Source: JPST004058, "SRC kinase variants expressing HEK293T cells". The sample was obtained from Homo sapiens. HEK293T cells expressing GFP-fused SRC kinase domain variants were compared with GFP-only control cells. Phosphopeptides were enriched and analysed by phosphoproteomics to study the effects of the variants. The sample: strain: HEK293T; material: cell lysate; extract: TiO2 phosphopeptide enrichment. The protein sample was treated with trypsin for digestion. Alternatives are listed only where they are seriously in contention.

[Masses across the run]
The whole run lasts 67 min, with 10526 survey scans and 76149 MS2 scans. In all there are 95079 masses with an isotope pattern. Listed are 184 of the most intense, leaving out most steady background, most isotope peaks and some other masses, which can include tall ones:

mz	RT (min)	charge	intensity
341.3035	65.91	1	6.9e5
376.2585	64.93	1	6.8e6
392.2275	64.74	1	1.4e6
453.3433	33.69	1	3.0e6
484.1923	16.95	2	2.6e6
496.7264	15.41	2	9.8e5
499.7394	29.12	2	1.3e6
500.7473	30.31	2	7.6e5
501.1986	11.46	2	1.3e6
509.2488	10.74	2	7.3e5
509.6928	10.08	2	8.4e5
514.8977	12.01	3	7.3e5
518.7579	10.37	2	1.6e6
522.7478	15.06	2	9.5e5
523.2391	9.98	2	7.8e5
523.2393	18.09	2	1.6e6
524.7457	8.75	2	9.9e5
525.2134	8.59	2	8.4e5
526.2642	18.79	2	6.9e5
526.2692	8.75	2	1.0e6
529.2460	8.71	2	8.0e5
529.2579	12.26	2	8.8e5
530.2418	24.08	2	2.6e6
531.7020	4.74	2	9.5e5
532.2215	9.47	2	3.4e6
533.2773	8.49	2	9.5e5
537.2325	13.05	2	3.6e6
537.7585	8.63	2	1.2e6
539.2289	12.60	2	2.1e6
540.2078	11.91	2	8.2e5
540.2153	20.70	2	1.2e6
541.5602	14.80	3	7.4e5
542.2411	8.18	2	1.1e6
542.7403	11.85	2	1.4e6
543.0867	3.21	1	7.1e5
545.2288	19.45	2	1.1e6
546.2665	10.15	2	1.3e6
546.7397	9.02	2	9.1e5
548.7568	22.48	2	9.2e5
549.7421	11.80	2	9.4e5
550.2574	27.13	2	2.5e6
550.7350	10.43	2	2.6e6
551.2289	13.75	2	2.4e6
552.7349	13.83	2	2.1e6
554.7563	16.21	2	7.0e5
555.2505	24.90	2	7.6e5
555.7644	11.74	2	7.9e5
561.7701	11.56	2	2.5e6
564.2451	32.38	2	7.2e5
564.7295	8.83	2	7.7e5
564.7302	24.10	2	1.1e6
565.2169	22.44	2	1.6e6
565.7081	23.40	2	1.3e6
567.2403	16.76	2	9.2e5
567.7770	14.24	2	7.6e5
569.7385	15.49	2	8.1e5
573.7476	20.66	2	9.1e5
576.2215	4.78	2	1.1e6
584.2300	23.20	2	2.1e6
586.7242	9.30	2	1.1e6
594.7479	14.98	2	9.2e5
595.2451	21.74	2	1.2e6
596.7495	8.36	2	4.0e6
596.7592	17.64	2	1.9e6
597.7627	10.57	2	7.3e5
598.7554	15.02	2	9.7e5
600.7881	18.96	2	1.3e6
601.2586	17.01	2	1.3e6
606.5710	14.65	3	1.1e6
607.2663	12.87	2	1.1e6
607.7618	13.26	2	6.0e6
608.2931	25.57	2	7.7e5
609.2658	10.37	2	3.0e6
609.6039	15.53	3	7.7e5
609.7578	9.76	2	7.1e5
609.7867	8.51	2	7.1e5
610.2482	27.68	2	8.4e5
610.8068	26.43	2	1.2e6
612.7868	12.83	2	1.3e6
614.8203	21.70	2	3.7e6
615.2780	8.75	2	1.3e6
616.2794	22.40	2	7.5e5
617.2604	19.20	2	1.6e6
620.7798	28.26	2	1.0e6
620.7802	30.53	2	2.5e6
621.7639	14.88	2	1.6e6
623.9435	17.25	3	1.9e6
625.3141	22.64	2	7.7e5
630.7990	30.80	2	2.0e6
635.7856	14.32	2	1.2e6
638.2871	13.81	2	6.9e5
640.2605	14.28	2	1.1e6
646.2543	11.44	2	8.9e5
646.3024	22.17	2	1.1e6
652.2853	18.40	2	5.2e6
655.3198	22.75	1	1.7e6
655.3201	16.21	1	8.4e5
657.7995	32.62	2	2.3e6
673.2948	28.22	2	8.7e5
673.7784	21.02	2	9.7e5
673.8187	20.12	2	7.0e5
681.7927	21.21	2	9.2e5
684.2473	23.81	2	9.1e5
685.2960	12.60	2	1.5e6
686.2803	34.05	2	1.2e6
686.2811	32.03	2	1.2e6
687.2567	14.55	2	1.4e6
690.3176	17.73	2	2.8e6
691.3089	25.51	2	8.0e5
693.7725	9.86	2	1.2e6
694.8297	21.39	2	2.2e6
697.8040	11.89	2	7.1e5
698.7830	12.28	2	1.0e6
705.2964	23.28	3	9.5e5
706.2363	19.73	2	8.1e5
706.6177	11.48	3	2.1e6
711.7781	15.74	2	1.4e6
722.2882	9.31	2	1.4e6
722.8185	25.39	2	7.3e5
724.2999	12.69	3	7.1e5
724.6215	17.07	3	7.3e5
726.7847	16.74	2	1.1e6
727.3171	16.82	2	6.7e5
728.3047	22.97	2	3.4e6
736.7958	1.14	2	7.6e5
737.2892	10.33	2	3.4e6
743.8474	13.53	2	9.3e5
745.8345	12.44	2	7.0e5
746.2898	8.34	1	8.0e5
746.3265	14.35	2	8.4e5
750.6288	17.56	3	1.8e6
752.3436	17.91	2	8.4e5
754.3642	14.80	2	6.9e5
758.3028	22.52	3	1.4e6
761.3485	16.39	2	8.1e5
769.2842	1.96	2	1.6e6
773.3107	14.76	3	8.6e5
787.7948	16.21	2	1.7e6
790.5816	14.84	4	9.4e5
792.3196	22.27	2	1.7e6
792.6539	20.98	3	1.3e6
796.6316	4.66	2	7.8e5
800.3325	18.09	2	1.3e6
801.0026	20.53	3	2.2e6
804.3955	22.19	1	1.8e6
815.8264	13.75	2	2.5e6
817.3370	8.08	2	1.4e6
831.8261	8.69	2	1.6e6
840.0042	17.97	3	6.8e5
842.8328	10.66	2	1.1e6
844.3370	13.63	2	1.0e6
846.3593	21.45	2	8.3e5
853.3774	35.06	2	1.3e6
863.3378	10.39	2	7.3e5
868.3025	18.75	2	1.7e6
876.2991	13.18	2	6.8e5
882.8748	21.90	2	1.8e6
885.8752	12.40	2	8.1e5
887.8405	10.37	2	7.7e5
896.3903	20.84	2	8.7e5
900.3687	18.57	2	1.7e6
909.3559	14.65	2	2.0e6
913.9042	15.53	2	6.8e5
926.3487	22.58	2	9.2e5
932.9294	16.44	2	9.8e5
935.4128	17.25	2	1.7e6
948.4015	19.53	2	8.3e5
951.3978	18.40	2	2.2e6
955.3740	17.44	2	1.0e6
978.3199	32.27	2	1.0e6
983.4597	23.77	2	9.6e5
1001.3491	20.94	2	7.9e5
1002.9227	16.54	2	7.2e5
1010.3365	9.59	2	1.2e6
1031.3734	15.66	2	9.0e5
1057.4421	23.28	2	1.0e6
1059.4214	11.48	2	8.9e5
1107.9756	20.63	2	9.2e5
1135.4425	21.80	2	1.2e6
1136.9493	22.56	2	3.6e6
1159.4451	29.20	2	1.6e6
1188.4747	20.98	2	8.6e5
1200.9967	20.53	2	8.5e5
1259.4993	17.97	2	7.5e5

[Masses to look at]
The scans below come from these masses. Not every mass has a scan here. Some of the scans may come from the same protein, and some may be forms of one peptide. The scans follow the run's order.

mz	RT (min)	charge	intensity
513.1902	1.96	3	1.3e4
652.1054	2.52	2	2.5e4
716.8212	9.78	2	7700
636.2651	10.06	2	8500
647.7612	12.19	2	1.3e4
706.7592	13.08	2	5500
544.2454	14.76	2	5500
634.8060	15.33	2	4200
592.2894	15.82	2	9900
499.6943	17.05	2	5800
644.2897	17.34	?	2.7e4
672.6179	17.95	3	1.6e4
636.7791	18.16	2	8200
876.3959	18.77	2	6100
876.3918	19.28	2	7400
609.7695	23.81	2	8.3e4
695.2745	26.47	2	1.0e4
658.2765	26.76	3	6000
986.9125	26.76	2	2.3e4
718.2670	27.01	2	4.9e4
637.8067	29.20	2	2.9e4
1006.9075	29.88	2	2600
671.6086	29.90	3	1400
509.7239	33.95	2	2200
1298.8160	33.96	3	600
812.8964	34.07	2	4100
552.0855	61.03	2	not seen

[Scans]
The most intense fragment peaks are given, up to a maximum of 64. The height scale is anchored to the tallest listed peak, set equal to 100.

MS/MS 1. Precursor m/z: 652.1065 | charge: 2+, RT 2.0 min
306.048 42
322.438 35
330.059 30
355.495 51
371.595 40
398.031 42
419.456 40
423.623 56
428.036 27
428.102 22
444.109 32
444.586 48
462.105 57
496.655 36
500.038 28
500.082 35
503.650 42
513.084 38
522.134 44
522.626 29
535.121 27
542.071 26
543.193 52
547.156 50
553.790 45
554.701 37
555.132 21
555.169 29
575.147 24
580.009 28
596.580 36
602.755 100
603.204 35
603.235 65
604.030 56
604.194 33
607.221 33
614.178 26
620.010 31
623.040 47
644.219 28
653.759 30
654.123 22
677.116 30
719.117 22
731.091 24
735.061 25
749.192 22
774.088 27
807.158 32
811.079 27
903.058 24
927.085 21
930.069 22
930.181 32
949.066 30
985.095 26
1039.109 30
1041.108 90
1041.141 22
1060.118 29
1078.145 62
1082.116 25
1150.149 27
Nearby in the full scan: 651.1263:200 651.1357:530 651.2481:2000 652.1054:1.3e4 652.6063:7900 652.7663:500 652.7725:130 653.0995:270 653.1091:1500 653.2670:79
Hits: not identified

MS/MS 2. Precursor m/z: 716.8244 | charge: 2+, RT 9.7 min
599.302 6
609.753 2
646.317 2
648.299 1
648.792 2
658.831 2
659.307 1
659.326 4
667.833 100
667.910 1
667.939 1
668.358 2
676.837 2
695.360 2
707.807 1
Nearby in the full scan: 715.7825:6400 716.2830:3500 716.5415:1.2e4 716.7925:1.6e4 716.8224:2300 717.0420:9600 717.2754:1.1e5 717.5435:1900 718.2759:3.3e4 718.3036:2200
Hits:
#1 SYIVM[Oxidation]S[Phospho]PESPVK | 30%
#2 SYIVM[Oxidation]SPES[Phospho]PVK | 25%
#3 SY[Phospho]IVM[Oxidation]SPESPVK | 5%
Same sequence; the site is what is uncertain.
Fragment annotation (first sequence): 667.833 -> p-H3PO4++, 707.807 -> p-H2O++

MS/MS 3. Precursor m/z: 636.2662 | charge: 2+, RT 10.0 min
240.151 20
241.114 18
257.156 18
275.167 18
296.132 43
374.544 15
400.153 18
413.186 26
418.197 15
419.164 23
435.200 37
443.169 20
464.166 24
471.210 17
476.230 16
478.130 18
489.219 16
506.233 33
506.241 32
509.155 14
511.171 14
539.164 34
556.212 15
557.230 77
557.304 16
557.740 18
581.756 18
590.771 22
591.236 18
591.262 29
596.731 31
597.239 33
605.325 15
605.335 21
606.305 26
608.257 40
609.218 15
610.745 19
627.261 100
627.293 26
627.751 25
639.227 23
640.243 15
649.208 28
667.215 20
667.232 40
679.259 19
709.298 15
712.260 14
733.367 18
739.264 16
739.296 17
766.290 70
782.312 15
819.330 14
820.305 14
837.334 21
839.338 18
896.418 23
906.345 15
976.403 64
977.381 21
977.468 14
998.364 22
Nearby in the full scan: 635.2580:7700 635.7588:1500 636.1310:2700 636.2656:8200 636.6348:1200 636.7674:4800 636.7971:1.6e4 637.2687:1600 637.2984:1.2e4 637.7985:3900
Hits:
#1 GTHY[Phospho]QVAC[Carbamidomethyl]QK | 99%
Fragment annotation: 275.167 -> y(2), 435.200 -> y(3), 506.241 -> y(4), 733.367 -> y(6), 976.403 -> y(7), 557.230 -> y(8)++, 296.132 -> b(3), 539.164 -> b(4), 667.232 -> b(5), 766.290 -> b(6), 837.334 -> b(7), 419.164 -> b(7)++, 489.219 -> y(4)-NH3, 649.208 -> b(5)-H2O, 819.330 -> b(7)-H2O, 820.305 -> b(7)-NH3, 511.171 -> a(4), 639.227 -> a(5), 627.261 -> p-H2O++, 627.751 -> p-NH3++, 509.155 -> internal-HY[Phospho]Q

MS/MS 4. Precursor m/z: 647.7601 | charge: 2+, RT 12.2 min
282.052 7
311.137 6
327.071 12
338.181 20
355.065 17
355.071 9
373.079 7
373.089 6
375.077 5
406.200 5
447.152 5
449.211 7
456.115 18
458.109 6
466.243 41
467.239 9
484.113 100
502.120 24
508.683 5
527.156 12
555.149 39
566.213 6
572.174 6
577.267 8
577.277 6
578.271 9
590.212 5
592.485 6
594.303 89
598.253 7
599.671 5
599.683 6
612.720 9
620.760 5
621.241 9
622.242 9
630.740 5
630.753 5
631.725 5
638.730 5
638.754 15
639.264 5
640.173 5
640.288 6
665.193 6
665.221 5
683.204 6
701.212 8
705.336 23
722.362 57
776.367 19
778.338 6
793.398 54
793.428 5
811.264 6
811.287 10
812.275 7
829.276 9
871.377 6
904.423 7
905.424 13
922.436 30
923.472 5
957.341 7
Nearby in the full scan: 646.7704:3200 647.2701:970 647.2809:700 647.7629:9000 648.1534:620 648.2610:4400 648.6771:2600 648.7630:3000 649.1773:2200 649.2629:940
Hits:
#1 EY[Phospho]EAQQQYR | 99%
Fragment annotation: 338.181 -> y(2), 466.243 -> y(3), 594.303 -> y(4), 722.362 -> y(5), 793.398 -> y(6), 922.436 -> y(7), 373.079 -> b(2), 502.120 -> b(3), 701.212 -> b(5), 829.276 -> b(6), 957.341 -> b(7), 449.211 -> y(3)-NH3, 577.277 -> y(4)-NH3, 705.336 -> y(5)-NH3, 776.367 -> y(6)-NH3, 904.423 -> y(7)-H2O, 905.424 -> y(7)-NH3, 355.071 -> b(2)-H2O, 484.113 -> b(3)-H2O, 555.149 -> b(4)-H2O, 683.204 -> b(5)-H2O, 811.264 -> b(6)-H2O, 638.754 -> p-H2O++, 572.174 -> internal-Y[Phospho]EAQ

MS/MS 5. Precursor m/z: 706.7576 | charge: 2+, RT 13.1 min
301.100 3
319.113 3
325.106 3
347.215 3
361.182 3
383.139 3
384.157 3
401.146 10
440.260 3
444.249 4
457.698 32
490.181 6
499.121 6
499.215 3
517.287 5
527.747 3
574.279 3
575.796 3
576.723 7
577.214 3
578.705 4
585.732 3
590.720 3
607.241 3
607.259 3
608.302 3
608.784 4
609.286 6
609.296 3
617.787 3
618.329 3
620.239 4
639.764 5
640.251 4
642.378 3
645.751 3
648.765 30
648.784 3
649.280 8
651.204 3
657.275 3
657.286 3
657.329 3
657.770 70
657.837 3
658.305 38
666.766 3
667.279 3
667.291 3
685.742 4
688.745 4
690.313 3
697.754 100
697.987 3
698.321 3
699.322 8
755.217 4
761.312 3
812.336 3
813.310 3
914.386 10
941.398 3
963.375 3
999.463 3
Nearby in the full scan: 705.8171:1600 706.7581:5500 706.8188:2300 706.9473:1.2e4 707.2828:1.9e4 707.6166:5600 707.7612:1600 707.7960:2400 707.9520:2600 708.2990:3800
Hits:
#1 EMGT[Phospho]PGY[Phospho]RGER | 99%
Fragment annotation: 361.182 -> y(3), 517.287 -> y(4), 914.386 -> y(7), 457.698 -> y(7)++, 576.723 -> y(9)++, 499.121 -> b(4), 499.215 -> y(8)-H3PO4++, 401.146 -> b(4)-H3PO4, 657.770 -> p-H3PO4++, 697.754 -> p-H2O++

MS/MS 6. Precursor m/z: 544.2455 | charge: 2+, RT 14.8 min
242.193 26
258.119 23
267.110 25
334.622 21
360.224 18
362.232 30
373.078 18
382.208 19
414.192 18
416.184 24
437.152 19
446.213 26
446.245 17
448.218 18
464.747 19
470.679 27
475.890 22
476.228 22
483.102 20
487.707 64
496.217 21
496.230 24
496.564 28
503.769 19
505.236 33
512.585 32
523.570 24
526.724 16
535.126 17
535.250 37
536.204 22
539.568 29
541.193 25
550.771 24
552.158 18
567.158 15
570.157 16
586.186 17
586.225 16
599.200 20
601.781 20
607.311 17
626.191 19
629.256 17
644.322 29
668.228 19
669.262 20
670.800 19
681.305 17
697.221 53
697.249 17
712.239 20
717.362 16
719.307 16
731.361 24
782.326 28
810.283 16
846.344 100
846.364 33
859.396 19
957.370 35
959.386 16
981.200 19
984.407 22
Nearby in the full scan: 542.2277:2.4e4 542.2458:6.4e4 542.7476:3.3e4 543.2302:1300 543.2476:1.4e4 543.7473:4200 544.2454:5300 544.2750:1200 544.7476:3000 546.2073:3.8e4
Hits:
#1 LQEY[Phospho]NVGGK | 90%
Fragment annotation: 360.224 -> y(4), 846.344 -> y(7), 487.707 -> y(8)++, 957.370 -> y(8)-NH3

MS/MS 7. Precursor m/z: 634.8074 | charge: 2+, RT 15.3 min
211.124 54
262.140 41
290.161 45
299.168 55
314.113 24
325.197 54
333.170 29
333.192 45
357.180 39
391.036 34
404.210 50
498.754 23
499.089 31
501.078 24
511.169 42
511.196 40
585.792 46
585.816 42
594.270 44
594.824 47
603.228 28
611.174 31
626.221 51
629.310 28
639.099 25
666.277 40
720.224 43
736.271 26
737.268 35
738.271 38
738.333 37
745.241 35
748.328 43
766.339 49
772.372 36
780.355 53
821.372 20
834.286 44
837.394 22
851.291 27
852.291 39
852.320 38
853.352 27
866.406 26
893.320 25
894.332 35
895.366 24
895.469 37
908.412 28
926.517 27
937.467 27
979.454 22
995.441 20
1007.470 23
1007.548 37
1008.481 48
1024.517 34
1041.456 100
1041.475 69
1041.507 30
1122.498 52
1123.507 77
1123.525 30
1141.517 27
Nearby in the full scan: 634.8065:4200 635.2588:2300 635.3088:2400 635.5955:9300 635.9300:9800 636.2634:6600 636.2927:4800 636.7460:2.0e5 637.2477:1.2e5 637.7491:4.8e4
Hits:
#1 ARPPY[Phospho]TVAADK | 80%
#2 ARPPYT[Phospho]VAADK | 15%
Same sequence; the site is what is uncertain.
Fragment annotation (first sequence): 262.140 -> y(2), 404.210 -> y(4), 1041.475 -> y(9), 325.197 -> b(3), 766.339 -> b(6), 1007.470 -> b(9), 1122.498 -> b(10), 748.328 -> b(6)-H2O, 738.333 -> a(6), 585.816 -> p-H3PO4++

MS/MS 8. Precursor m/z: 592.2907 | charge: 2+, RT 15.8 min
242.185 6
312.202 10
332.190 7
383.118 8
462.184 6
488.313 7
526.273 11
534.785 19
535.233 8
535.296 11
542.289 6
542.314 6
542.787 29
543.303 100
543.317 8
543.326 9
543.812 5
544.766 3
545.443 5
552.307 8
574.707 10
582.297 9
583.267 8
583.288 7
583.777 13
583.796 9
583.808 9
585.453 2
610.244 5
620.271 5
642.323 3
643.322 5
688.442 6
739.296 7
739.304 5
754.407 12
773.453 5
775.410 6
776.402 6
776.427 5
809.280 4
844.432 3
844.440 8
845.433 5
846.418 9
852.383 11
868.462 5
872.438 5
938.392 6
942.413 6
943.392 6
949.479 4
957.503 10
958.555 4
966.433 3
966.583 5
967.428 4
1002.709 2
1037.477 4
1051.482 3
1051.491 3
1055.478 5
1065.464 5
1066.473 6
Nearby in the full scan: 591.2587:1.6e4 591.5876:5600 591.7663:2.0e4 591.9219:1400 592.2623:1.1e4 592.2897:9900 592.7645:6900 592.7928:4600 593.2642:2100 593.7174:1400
Hits:
#1 KLS[Phospho]SENLNAK | 70%
#2 KLSS[Phospho]ENLNAK | 30%
Same sequence; the site is what is uncertain.
Fragment annotation (first sequence): 332.190 -> y(3), 775.410 -> y(7), 1055.478 -> y(9), 242.185 -> b(2), 739.304 -> b(6), 852.383 -> b(7), 966.433 -> b(8), 1037.477 -> b(9), 542.289 -> y(5)-NH3, 844.432 -> y(8)-H3PO4, 957.503 -> y(9)-H3PO4, 754.407 -> b(7)-H3PO4, 868.462 -> b(8)-H3PO4, 543.303 -> p-H3PO4++, 583.288 -> p-H2O++, 583.777 -> p-NH3++

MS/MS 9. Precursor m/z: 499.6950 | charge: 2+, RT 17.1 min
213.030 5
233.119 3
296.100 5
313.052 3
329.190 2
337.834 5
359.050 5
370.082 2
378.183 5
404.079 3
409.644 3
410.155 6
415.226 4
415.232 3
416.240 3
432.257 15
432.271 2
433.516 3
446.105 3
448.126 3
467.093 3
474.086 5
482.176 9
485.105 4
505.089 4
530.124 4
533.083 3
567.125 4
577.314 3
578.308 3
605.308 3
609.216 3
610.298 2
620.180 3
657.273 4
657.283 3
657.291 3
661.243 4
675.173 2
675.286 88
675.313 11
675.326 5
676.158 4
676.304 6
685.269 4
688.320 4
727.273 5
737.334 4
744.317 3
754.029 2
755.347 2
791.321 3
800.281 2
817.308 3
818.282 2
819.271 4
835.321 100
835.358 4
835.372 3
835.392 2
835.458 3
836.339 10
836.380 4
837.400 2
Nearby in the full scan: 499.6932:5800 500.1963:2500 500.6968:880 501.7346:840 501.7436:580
Hits:
#1 YC[Carbamidomethyl]Y[Phospho]SGIR | 55%
#2 YC[Carbamidomethyl]Y[Phospho]SGLR | 30%
These differ only by I and L, which have the same mass.
Fragment annotation (first sequence): 432.257 -> y(4), 675.286 -> y(5), 835.321 -> y(6), 567.125 -> b(3), 415.232 -> y(4)-NH3, 657.273 -> y(5)-H2O, 817.308 -> y(6)-H2O, 818.282 -> y(6)-NH3, 409.644 -> y(6)-NH3++

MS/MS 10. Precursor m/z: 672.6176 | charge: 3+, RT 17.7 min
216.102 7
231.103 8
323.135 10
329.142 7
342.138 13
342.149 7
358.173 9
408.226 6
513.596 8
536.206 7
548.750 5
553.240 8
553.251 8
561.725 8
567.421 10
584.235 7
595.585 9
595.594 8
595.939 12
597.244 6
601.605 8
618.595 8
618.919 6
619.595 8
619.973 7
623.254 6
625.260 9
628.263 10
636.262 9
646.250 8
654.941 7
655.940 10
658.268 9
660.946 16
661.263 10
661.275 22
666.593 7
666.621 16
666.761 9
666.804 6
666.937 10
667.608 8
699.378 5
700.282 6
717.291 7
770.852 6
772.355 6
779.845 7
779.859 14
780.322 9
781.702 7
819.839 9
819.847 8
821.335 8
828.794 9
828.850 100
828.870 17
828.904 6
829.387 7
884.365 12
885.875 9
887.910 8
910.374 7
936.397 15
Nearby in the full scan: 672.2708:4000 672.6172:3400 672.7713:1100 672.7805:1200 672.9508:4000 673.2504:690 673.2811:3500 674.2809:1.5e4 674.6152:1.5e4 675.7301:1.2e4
Hits:
#1 GSSQPNLSTSHSEQEY[Phospho]GK | 45%
#2 GSSQPNLSTSHS[Phospho]EQEYGK | 20%
#3 GSSQPNLSTS[Phospho]HSEQEYGK | 10%
#4 GSSQPNLS[Phospho]TSHSEQEYGK | 5%
Same sequence; the site is what is uncertain.
Fragment annotation (first sequence): 666.761 -> y(11)++, 780.322 -> y(13)++, 828.850 -> y(14)++, 595.585 -> y(15)+++, 936.397 -> y(16)++, 548.750 -> b(11)++, 819.847 -> y(14)-H2O++, 884.365 -> y(15)-NH3++, 342.138 -> b(4)-H2O, 553.240 -> b(6)-H2O, 666.621 -> p-H2O+++, 666.937 -> p-NH3+++

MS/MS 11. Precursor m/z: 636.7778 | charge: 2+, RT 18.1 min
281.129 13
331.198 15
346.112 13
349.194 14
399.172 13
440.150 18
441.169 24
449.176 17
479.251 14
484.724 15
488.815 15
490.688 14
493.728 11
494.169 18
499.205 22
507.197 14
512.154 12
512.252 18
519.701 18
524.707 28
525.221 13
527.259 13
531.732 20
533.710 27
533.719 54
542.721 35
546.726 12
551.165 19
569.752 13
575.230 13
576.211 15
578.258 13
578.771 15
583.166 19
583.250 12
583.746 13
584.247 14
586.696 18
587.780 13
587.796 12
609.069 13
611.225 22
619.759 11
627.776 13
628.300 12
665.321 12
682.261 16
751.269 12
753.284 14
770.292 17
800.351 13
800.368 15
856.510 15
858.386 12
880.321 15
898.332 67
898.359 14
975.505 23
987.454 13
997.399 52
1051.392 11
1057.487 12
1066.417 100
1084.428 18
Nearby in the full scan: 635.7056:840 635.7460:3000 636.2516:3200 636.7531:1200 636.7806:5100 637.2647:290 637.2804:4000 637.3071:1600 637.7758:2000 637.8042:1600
Hits:
#1 KGSS[Phospho]GNASEVSVA | 50%
#2 KGS[Phospho]SGNASEVSVA | 45%
Same sequence; the site is what is uncertain.
Fragment annotation (first sequence): 440.150 -> b(4), 611.225 -> b(6), 682.261 -> b(7), 898.332 -> b(9), 997.399 -> b(10), 499.205 -> b(10)++, 1084.428 -> b(11), 542.721 -> b(11)++, 751.269 -> b(8)-H2O, 800.351 -> b(9)-H3PO4, 880.321 -> b(9)-H2O, 490.688 -> b(10)-NH3++, 1066.417 -> b(11)-H2O, 493.728 -> b(11)-H3PO4++, 533.710 -> b(11)-H2O++, 583.250 -> b(12)-H2O++, 583.746 -> b(12)-NH3++, 587.796 -> p-H3PO4++, 627.776 -> p-H2O++, 584.247 -> b(12)-NH3++ 13C

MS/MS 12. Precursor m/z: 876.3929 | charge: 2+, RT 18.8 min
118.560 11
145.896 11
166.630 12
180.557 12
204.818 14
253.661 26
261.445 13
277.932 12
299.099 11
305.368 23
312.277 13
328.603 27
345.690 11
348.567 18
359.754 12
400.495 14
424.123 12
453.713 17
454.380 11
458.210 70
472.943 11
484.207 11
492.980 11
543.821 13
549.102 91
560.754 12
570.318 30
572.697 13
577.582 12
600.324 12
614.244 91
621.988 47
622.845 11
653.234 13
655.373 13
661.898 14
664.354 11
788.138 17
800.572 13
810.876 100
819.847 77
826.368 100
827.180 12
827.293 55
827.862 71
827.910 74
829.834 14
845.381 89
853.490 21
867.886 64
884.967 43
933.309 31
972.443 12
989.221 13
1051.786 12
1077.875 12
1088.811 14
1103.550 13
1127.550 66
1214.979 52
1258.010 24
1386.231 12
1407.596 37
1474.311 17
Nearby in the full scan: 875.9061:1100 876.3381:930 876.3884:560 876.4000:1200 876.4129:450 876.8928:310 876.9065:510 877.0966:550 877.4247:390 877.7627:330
Hits:
#1 RWDQTADQT[Phospho]PGATPK | 30%
#2 RWDQT[Phospho]ADQTPGATPK | 30%
Same sequence; the site is what is uncertain.
Fragment annotation (first sequence): 570.318 -> y(6), 458.210 -> b(3), 1407.596 -> b(12), 867.886 -> p-NH3++

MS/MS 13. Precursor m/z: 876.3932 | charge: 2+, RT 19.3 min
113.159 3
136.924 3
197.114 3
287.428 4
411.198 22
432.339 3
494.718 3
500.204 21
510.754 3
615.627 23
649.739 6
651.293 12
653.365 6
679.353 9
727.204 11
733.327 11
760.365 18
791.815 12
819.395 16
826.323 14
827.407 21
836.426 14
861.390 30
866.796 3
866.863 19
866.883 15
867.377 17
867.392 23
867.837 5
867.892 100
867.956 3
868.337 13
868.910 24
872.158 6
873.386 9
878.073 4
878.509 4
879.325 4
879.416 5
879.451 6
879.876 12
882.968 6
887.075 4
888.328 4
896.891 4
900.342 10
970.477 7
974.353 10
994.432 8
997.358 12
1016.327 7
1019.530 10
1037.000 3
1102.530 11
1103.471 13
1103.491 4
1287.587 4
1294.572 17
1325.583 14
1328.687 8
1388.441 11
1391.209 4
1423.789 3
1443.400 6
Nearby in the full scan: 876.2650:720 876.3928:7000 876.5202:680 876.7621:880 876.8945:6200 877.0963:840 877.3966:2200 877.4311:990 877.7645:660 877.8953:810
Hits:
#1 RWDQTADQTPGAT[Phospho]PK | 50%
#2 RWDQTADQT[Phospho]PGATPK | 40%
Same sequence; the site is what is uncertain.
Fragment annotation (first sequence): 994.432 -> y(9), 1294.572 -> y(12), 873.386 -> b(7), 653.365 -> y(7)-H3PO4, 733.327 -> y(7)-H2O, 861.390 -> y(8)-H2O, 827.407 -> p-H3PO4++, 867.392 -> p-H2O++, 867.892 -> p-NH3++

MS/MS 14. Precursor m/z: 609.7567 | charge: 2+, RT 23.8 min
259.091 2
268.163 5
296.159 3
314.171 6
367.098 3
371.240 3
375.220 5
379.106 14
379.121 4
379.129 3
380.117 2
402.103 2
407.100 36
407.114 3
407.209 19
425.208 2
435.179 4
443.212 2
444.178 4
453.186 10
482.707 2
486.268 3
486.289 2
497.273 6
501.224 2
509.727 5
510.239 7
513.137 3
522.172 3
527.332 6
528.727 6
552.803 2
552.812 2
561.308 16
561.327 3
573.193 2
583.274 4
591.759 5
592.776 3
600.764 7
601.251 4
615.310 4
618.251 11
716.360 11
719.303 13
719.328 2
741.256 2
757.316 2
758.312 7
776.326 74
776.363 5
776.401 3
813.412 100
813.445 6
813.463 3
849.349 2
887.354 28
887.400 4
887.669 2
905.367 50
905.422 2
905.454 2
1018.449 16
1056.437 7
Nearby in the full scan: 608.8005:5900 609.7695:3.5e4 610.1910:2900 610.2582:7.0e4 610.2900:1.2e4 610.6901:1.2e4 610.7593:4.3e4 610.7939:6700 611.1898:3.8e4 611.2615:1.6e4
Hits: unknown

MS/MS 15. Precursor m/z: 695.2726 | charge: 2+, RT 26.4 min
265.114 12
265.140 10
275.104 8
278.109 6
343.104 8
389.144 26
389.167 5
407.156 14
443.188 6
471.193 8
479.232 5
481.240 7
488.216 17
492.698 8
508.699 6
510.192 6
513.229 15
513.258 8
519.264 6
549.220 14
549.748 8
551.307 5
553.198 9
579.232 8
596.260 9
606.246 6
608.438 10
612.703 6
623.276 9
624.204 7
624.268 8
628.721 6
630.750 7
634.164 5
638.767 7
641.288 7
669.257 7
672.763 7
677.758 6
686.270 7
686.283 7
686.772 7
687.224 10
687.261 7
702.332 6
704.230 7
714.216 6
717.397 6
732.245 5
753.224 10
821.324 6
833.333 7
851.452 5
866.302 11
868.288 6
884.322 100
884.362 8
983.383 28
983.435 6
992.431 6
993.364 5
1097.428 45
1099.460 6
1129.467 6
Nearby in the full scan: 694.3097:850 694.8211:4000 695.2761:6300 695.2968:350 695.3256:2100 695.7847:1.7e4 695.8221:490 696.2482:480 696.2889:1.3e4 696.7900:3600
Hits:
#1 EYNVY[Phospho]QHDEL | 99%
Fragment annotation: 513.229 -> y(4), 641.288 -> y(5), 884.322 -> y(6), 983.383 -> y(7), 1097.428 -> y(8), 549.220 -> y(8)++, 630.750 -> y(9)++, 407.156 -> b(3), 623.276 -> y(5)-H2O, 624.268 -> y(5)-NH3, 866.302 -> y(6)-H2O, 275.104 -> b(2)-H2O, 389.144 -> b(3)-H2O, 488.216 -> b(4)-H2O, 686.270 -> p-H2O++, 343.104 -> internal-VY[Phospho], 510.192 -> internal-QHDE, 686.772 -> p-H2O++ 13C

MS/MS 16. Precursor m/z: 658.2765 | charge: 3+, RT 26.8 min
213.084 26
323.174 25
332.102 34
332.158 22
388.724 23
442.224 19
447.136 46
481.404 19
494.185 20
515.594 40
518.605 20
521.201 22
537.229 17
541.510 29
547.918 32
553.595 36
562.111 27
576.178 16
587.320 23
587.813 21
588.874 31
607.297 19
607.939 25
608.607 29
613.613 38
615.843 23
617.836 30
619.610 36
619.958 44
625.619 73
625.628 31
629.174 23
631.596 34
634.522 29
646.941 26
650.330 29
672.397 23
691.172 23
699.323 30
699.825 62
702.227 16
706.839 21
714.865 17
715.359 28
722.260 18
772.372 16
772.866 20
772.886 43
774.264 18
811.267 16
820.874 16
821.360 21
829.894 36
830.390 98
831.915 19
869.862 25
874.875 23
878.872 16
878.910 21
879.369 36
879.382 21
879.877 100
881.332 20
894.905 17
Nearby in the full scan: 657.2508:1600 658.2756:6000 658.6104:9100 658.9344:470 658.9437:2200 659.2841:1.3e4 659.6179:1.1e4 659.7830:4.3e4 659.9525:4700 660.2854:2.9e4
Hits:
#1 SEDDES[Phospho]GAGELTREELR | 85%
#2 SEDDESGAGELT[Phospho]REELR | 5%
Same sequence; the site is what is uncertain.
Fragment annotation (first sequence): 587.320 -> y(10)++, 699.323 -> y(12)++, 821.360 -> y(14)++, 878.872 -> y(15)++, 447.136 -> b(4), 576.178 -> b(5), 650.330 -> y(12)-H3PO4++, 714.865 -> y(13)-H3PO4++, 772.372 -> y(14)-H3PO4++, 829.894 -> y(15)-H3PO4++, 869.862 -> y(15)-H2O++, 702.227 -> b(7)-H3PO4, 625.619 -> p-H3PO4+++

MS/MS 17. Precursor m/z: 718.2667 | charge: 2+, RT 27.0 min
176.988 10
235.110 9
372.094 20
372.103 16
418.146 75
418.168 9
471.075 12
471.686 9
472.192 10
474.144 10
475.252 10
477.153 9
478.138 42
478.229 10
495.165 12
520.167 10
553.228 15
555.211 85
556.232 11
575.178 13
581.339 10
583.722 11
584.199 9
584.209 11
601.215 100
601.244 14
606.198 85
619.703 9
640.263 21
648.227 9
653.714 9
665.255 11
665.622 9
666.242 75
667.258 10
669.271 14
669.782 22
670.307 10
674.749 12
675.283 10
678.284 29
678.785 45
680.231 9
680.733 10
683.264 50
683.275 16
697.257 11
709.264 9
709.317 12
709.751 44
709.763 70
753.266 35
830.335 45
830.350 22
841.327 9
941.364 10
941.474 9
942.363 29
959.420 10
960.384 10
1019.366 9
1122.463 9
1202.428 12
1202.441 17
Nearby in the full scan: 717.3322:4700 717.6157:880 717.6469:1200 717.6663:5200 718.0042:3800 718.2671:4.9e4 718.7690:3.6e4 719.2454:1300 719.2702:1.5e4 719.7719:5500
Hits:
#1 SFY[Phospho]QFQHY[Phospho]R | 99%
Fragment annotation: 418.146 -> y(2), 555.211 -> y(3), 683.264 -> y(4), 830.335 -> y(5), 601.215 -> y(7)++, 674.749 -> y(8)++, 235.110 -> b(2), 478.138 -> b(3), 606.198 -> b(4), 753.266 -> b(5), 665.255 -> y(4)-H2O, 666.242 -> y(4)-NH3, 941.364 -> y(6)-NH3, 669.271 -> p-H3PO4++, 709.264 -> p-H2O++, 709.751 -> p-NH3++, 372.094 -> internal-Y[Phospho]Q

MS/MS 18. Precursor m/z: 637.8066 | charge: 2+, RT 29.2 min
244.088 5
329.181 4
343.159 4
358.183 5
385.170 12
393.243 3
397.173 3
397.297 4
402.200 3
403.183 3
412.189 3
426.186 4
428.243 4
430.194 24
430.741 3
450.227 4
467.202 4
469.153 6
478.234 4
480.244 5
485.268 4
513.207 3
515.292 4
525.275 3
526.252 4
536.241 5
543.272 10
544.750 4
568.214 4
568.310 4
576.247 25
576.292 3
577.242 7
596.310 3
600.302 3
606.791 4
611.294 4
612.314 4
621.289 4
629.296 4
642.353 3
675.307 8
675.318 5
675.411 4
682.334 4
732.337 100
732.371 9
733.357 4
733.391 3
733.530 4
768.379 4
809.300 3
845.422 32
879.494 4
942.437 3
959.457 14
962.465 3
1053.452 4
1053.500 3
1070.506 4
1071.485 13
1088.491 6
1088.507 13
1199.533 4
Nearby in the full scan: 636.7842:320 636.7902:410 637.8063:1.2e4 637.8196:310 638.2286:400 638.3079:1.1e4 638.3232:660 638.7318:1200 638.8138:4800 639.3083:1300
Hits:
#1 SVENLGVSY[Phospho]VK | 99%
Fragment annotation: 576.247 -> y(4), 675.307 -> y(5), 732.337 -> y(6), 845.422 -> y(7), 959.457 -> y(8), 1088.507 -> y(9), 544.750 -> y(9)++, 430.194 -> b(4), 543.272 -> b(5), 600.302 -> b(6), 942.437 -> y(8)-NH3, 1070.506 -> y(9)-H2O, 1071.485 -> y(9)-NH3, 536.241 -> y(9)-NH3++, 412.189 -> b(4)-H2O, 525.275 -> b(5)-H2O, 526.252 -> b(5)-NH3, 682.334 -> b(7)-NH3, 768.379 -> b(8)-H2O, 402.200 -> a(4), 629.296 -> p-NH3++, 343.159 -> internal-VEN

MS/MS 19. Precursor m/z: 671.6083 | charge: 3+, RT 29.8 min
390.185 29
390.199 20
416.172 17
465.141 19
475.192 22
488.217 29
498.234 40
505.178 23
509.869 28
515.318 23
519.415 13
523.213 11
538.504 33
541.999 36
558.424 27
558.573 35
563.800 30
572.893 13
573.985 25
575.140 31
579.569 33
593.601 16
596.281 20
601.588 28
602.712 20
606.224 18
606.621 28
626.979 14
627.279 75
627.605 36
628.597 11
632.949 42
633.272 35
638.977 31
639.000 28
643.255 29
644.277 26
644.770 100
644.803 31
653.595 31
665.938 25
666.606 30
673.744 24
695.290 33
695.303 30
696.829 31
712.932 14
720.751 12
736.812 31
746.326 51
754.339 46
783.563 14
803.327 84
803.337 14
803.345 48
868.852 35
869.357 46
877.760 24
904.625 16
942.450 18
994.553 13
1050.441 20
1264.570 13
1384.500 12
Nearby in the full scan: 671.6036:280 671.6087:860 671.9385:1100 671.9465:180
Hits:
#1 EFMDTTGERS[Phospho]PS[Phospho]PLTGK | 90%
Fragment annotation: 515.318 -> y(5), 390.185 -> y(7)++, 644.770 -> y(11)++, 695.290 -> y(12)++, 803.327 -> y(14)++, 868.852 -> y(15)++, 579.569 -> y(15)+++, 696.829 -> y(13)-H3PO4++, 736.812 -> y(13)-H2O++, 754.339 -> y(14)-H3PO4++, 505.178 -> b(4)-H2O, 606.224 -> b(5)-H2O, 665.938 -> p-NH3+++, 475.192 -> internal-PS[Phospho]PL, 869.357 -> y(15)++ 13C

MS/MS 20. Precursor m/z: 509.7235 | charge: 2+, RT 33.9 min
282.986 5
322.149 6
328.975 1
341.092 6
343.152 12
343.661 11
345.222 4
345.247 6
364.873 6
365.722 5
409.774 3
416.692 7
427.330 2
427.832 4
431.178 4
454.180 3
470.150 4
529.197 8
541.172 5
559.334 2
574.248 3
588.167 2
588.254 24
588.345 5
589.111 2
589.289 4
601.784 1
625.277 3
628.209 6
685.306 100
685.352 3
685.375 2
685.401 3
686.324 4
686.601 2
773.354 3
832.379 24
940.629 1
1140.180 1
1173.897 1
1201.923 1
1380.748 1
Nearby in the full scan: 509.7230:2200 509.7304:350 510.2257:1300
Hits:
#1 GEFPY[Phospho]LGR | 98%
Fragment annotation: 345.222 -> y(3), 588.254 -> y(4), 685.306 -> y(5), 343.152 -> y(5)++, 832.379 -> y(6), 416.692 -> y(6)++, 341.092 -> internal-PY[Phospho]

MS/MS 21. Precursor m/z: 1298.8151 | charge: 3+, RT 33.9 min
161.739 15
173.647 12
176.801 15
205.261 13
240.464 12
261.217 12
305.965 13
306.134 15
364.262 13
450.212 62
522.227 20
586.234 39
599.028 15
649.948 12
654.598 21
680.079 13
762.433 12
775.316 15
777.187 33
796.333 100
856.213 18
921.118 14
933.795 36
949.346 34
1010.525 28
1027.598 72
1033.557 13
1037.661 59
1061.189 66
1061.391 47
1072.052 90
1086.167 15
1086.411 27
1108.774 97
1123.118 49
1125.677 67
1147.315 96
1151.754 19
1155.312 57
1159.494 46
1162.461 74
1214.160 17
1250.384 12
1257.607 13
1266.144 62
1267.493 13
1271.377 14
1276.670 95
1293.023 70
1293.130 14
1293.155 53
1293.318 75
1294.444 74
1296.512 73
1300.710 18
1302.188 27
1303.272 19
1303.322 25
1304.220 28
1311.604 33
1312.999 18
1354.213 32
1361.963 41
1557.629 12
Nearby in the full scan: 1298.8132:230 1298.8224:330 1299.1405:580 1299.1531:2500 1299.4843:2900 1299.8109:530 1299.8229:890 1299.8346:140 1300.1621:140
Hits:
#1 GSAPHSES[Phospho]DLPEQEEEILGS[Phospho]DDDEQEDPNDYC[Carbamidomethyl]K | 35%
#2 GSAPHS[Phospho]ESDLPEQEEEILGS[Phospho]DDDEQEDPNDYC[Carbamidomethyl]K | 10%
Same sequence; the site is what is uncertain.
Fragment annotation (first sequence): 796.333 -> y(6), 933.795 -> y(15)++, 450.212 -> b(5), 1061.391 -> b(10), 1266.144 -> p-H3PO4+++, 1293.130 -> p-NH3+++

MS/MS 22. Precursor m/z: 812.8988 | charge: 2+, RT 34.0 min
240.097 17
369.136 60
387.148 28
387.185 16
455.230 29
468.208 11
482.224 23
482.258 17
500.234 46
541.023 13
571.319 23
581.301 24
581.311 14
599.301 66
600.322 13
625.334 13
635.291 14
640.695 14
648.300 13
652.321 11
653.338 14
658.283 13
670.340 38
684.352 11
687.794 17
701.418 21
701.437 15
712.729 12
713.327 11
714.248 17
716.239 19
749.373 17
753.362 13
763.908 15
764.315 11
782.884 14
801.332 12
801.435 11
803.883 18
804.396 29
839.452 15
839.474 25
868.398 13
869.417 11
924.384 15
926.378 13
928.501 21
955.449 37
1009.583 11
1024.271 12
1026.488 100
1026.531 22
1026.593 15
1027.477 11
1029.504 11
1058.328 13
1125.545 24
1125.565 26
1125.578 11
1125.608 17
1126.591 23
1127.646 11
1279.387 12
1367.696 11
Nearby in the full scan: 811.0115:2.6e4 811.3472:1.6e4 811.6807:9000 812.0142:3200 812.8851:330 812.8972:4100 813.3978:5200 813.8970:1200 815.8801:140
Hits:
#1 EQEIVASS[Phospho]PSLSGLK | 80%
#2 EQEIVAS[Phospho]SPSLSGLK | 5%
Same sequence; the site is what is uncertain.
Fragment annotation (first sequence): 701.418 -> y(7), 955.449 -> y(9), 1026.488 -> y(10), 1125.565 -> y(11), 1367.696 -> y(13), 684.352 -> y(13)++, 387.148 -> b(3), 500.234 -> b(4), 599.301 -> b(5), 670.340 -> b(6), 924.384 -> b(8), 928.501 -> y(10)-H3PO4, 240.097 -> b(2)-H2O, 369.136 -> b(3)-H2O, 482.224 -> b(4)-H2O, 581.301 -> b(5)-H2O, 652.321 -> b(6)-H2O, 763.908 -> p-H3PO4++, 803.883 -> p-H2O++, 804.396 -> p-NH3++

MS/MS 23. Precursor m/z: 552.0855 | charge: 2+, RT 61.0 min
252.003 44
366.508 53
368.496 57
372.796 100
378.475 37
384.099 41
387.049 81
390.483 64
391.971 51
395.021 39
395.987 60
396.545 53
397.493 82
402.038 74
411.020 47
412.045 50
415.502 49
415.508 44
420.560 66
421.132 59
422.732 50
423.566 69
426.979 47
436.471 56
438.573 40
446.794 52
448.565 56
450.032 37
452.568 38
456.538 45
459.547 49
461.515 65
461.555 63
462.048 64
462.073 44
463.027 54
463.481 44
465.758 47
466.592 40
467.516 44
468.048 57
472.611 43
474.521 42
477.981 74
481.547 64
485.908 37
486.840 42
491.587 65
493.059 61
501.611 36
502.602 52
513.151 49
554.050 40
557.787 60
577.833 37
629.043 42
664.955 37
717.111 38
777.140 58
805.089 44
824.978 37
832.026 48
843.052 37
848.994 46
Hits: none found

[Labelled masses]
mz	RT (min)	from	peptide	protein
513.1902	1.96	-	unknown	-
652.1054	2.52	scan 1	unknown	-
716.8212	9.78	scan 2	SYIVM[Oxidation]S[Phospho]PESPVK (only a guess)	ZBTB44, if the peptide is right
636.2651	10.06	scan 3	GTHY[Phospho]QVAC[Carbamidomethyl]QK	PRIM2
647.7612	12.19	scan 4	EY[Phospho]EAQQQYR	ABCF3
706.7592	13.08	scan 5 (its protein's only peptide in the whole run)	EMGT[Phospho]PGY[Phospho]RGER	RPL7L1 (rests on one peptide)
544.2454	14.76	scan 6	LQEY[Phospho]NVGGK	BAG6
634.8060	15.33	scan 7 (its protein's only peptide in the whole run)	ARPPY[Phospho]TVAADK (site uncertain)	ANKZF1 (rests on one peptide)
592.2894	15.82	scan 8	KLS[Phospho]SENLNAK (site uncertain)	DCLRE1A
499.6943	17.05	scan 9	YC[Carbamidomethyl]Y[Phospho]SGIR (I or L uncertain)	RFX7 (or a close relative)
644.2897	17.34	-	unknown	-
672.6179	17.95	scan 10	GSSQPNLSTSHSEQEY[Phospho]GK (site uncertain)	EPN2 (or a close relative)
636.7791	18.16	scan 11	KGSS[Phospho]GNASEVSVA (site uncertain)	SPECC1L
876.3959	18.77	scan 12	RWDQTADQT[Phospho]PGATPK (only a guess)	SF3B1, if the peptide is right
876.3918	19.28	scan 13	RWDQTADQTPGAT[Phospho]PK (site uncertain)	SF3B1
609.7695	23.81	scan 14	unknown	-
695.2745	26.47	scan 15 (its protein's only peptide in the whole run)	EYNVY[Phospho]QHDEL	FKBP7 (rests on one peptide)
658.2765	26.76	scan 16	SEDDES[Phospho]GAGELTREELR (site uncertain)	MCM7
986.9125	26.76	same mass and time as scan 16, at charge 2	SEDDES[Phospho]GAGELTREELR (site uncertain)	MCM7
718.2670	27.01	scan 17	SFY[Phospho]QFQHY[Phospho]R	MTREX
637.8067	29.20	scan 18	SVENLGVSY[Phospho]VK	PRIM2
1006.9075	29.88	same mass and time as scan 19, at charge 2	EFMDTTGERS[Phospho]PS[Phospho]PLTGK	SIPA1L2
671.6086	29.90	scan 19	EFMDTTGERS[Phospho]PS[Phospho]PLTGK	SIPA1L2
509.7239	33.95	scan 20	GEFPY[Phospho]LGR	MAGI3
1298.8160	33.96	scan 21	GSAPHSES[Phospho]DLPEQEEEILGS[Phospho]DDDEQEDPNDYC[Carbamidomethyl]K (only a guess)	SRPK1, if the peptide is right
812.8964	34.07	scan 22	EQEIVASS[Phospho]PSLSGLK (site uncertain)	PRIM2
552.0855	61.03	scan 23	unknown	-

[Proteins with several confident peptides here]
- Scans 3, 18 and 22: 3 peptides of DNA primase large subunit (PRIM2, P49643). These scans cover residues 55-65, 163-177 and 417-426 of its 509 residues.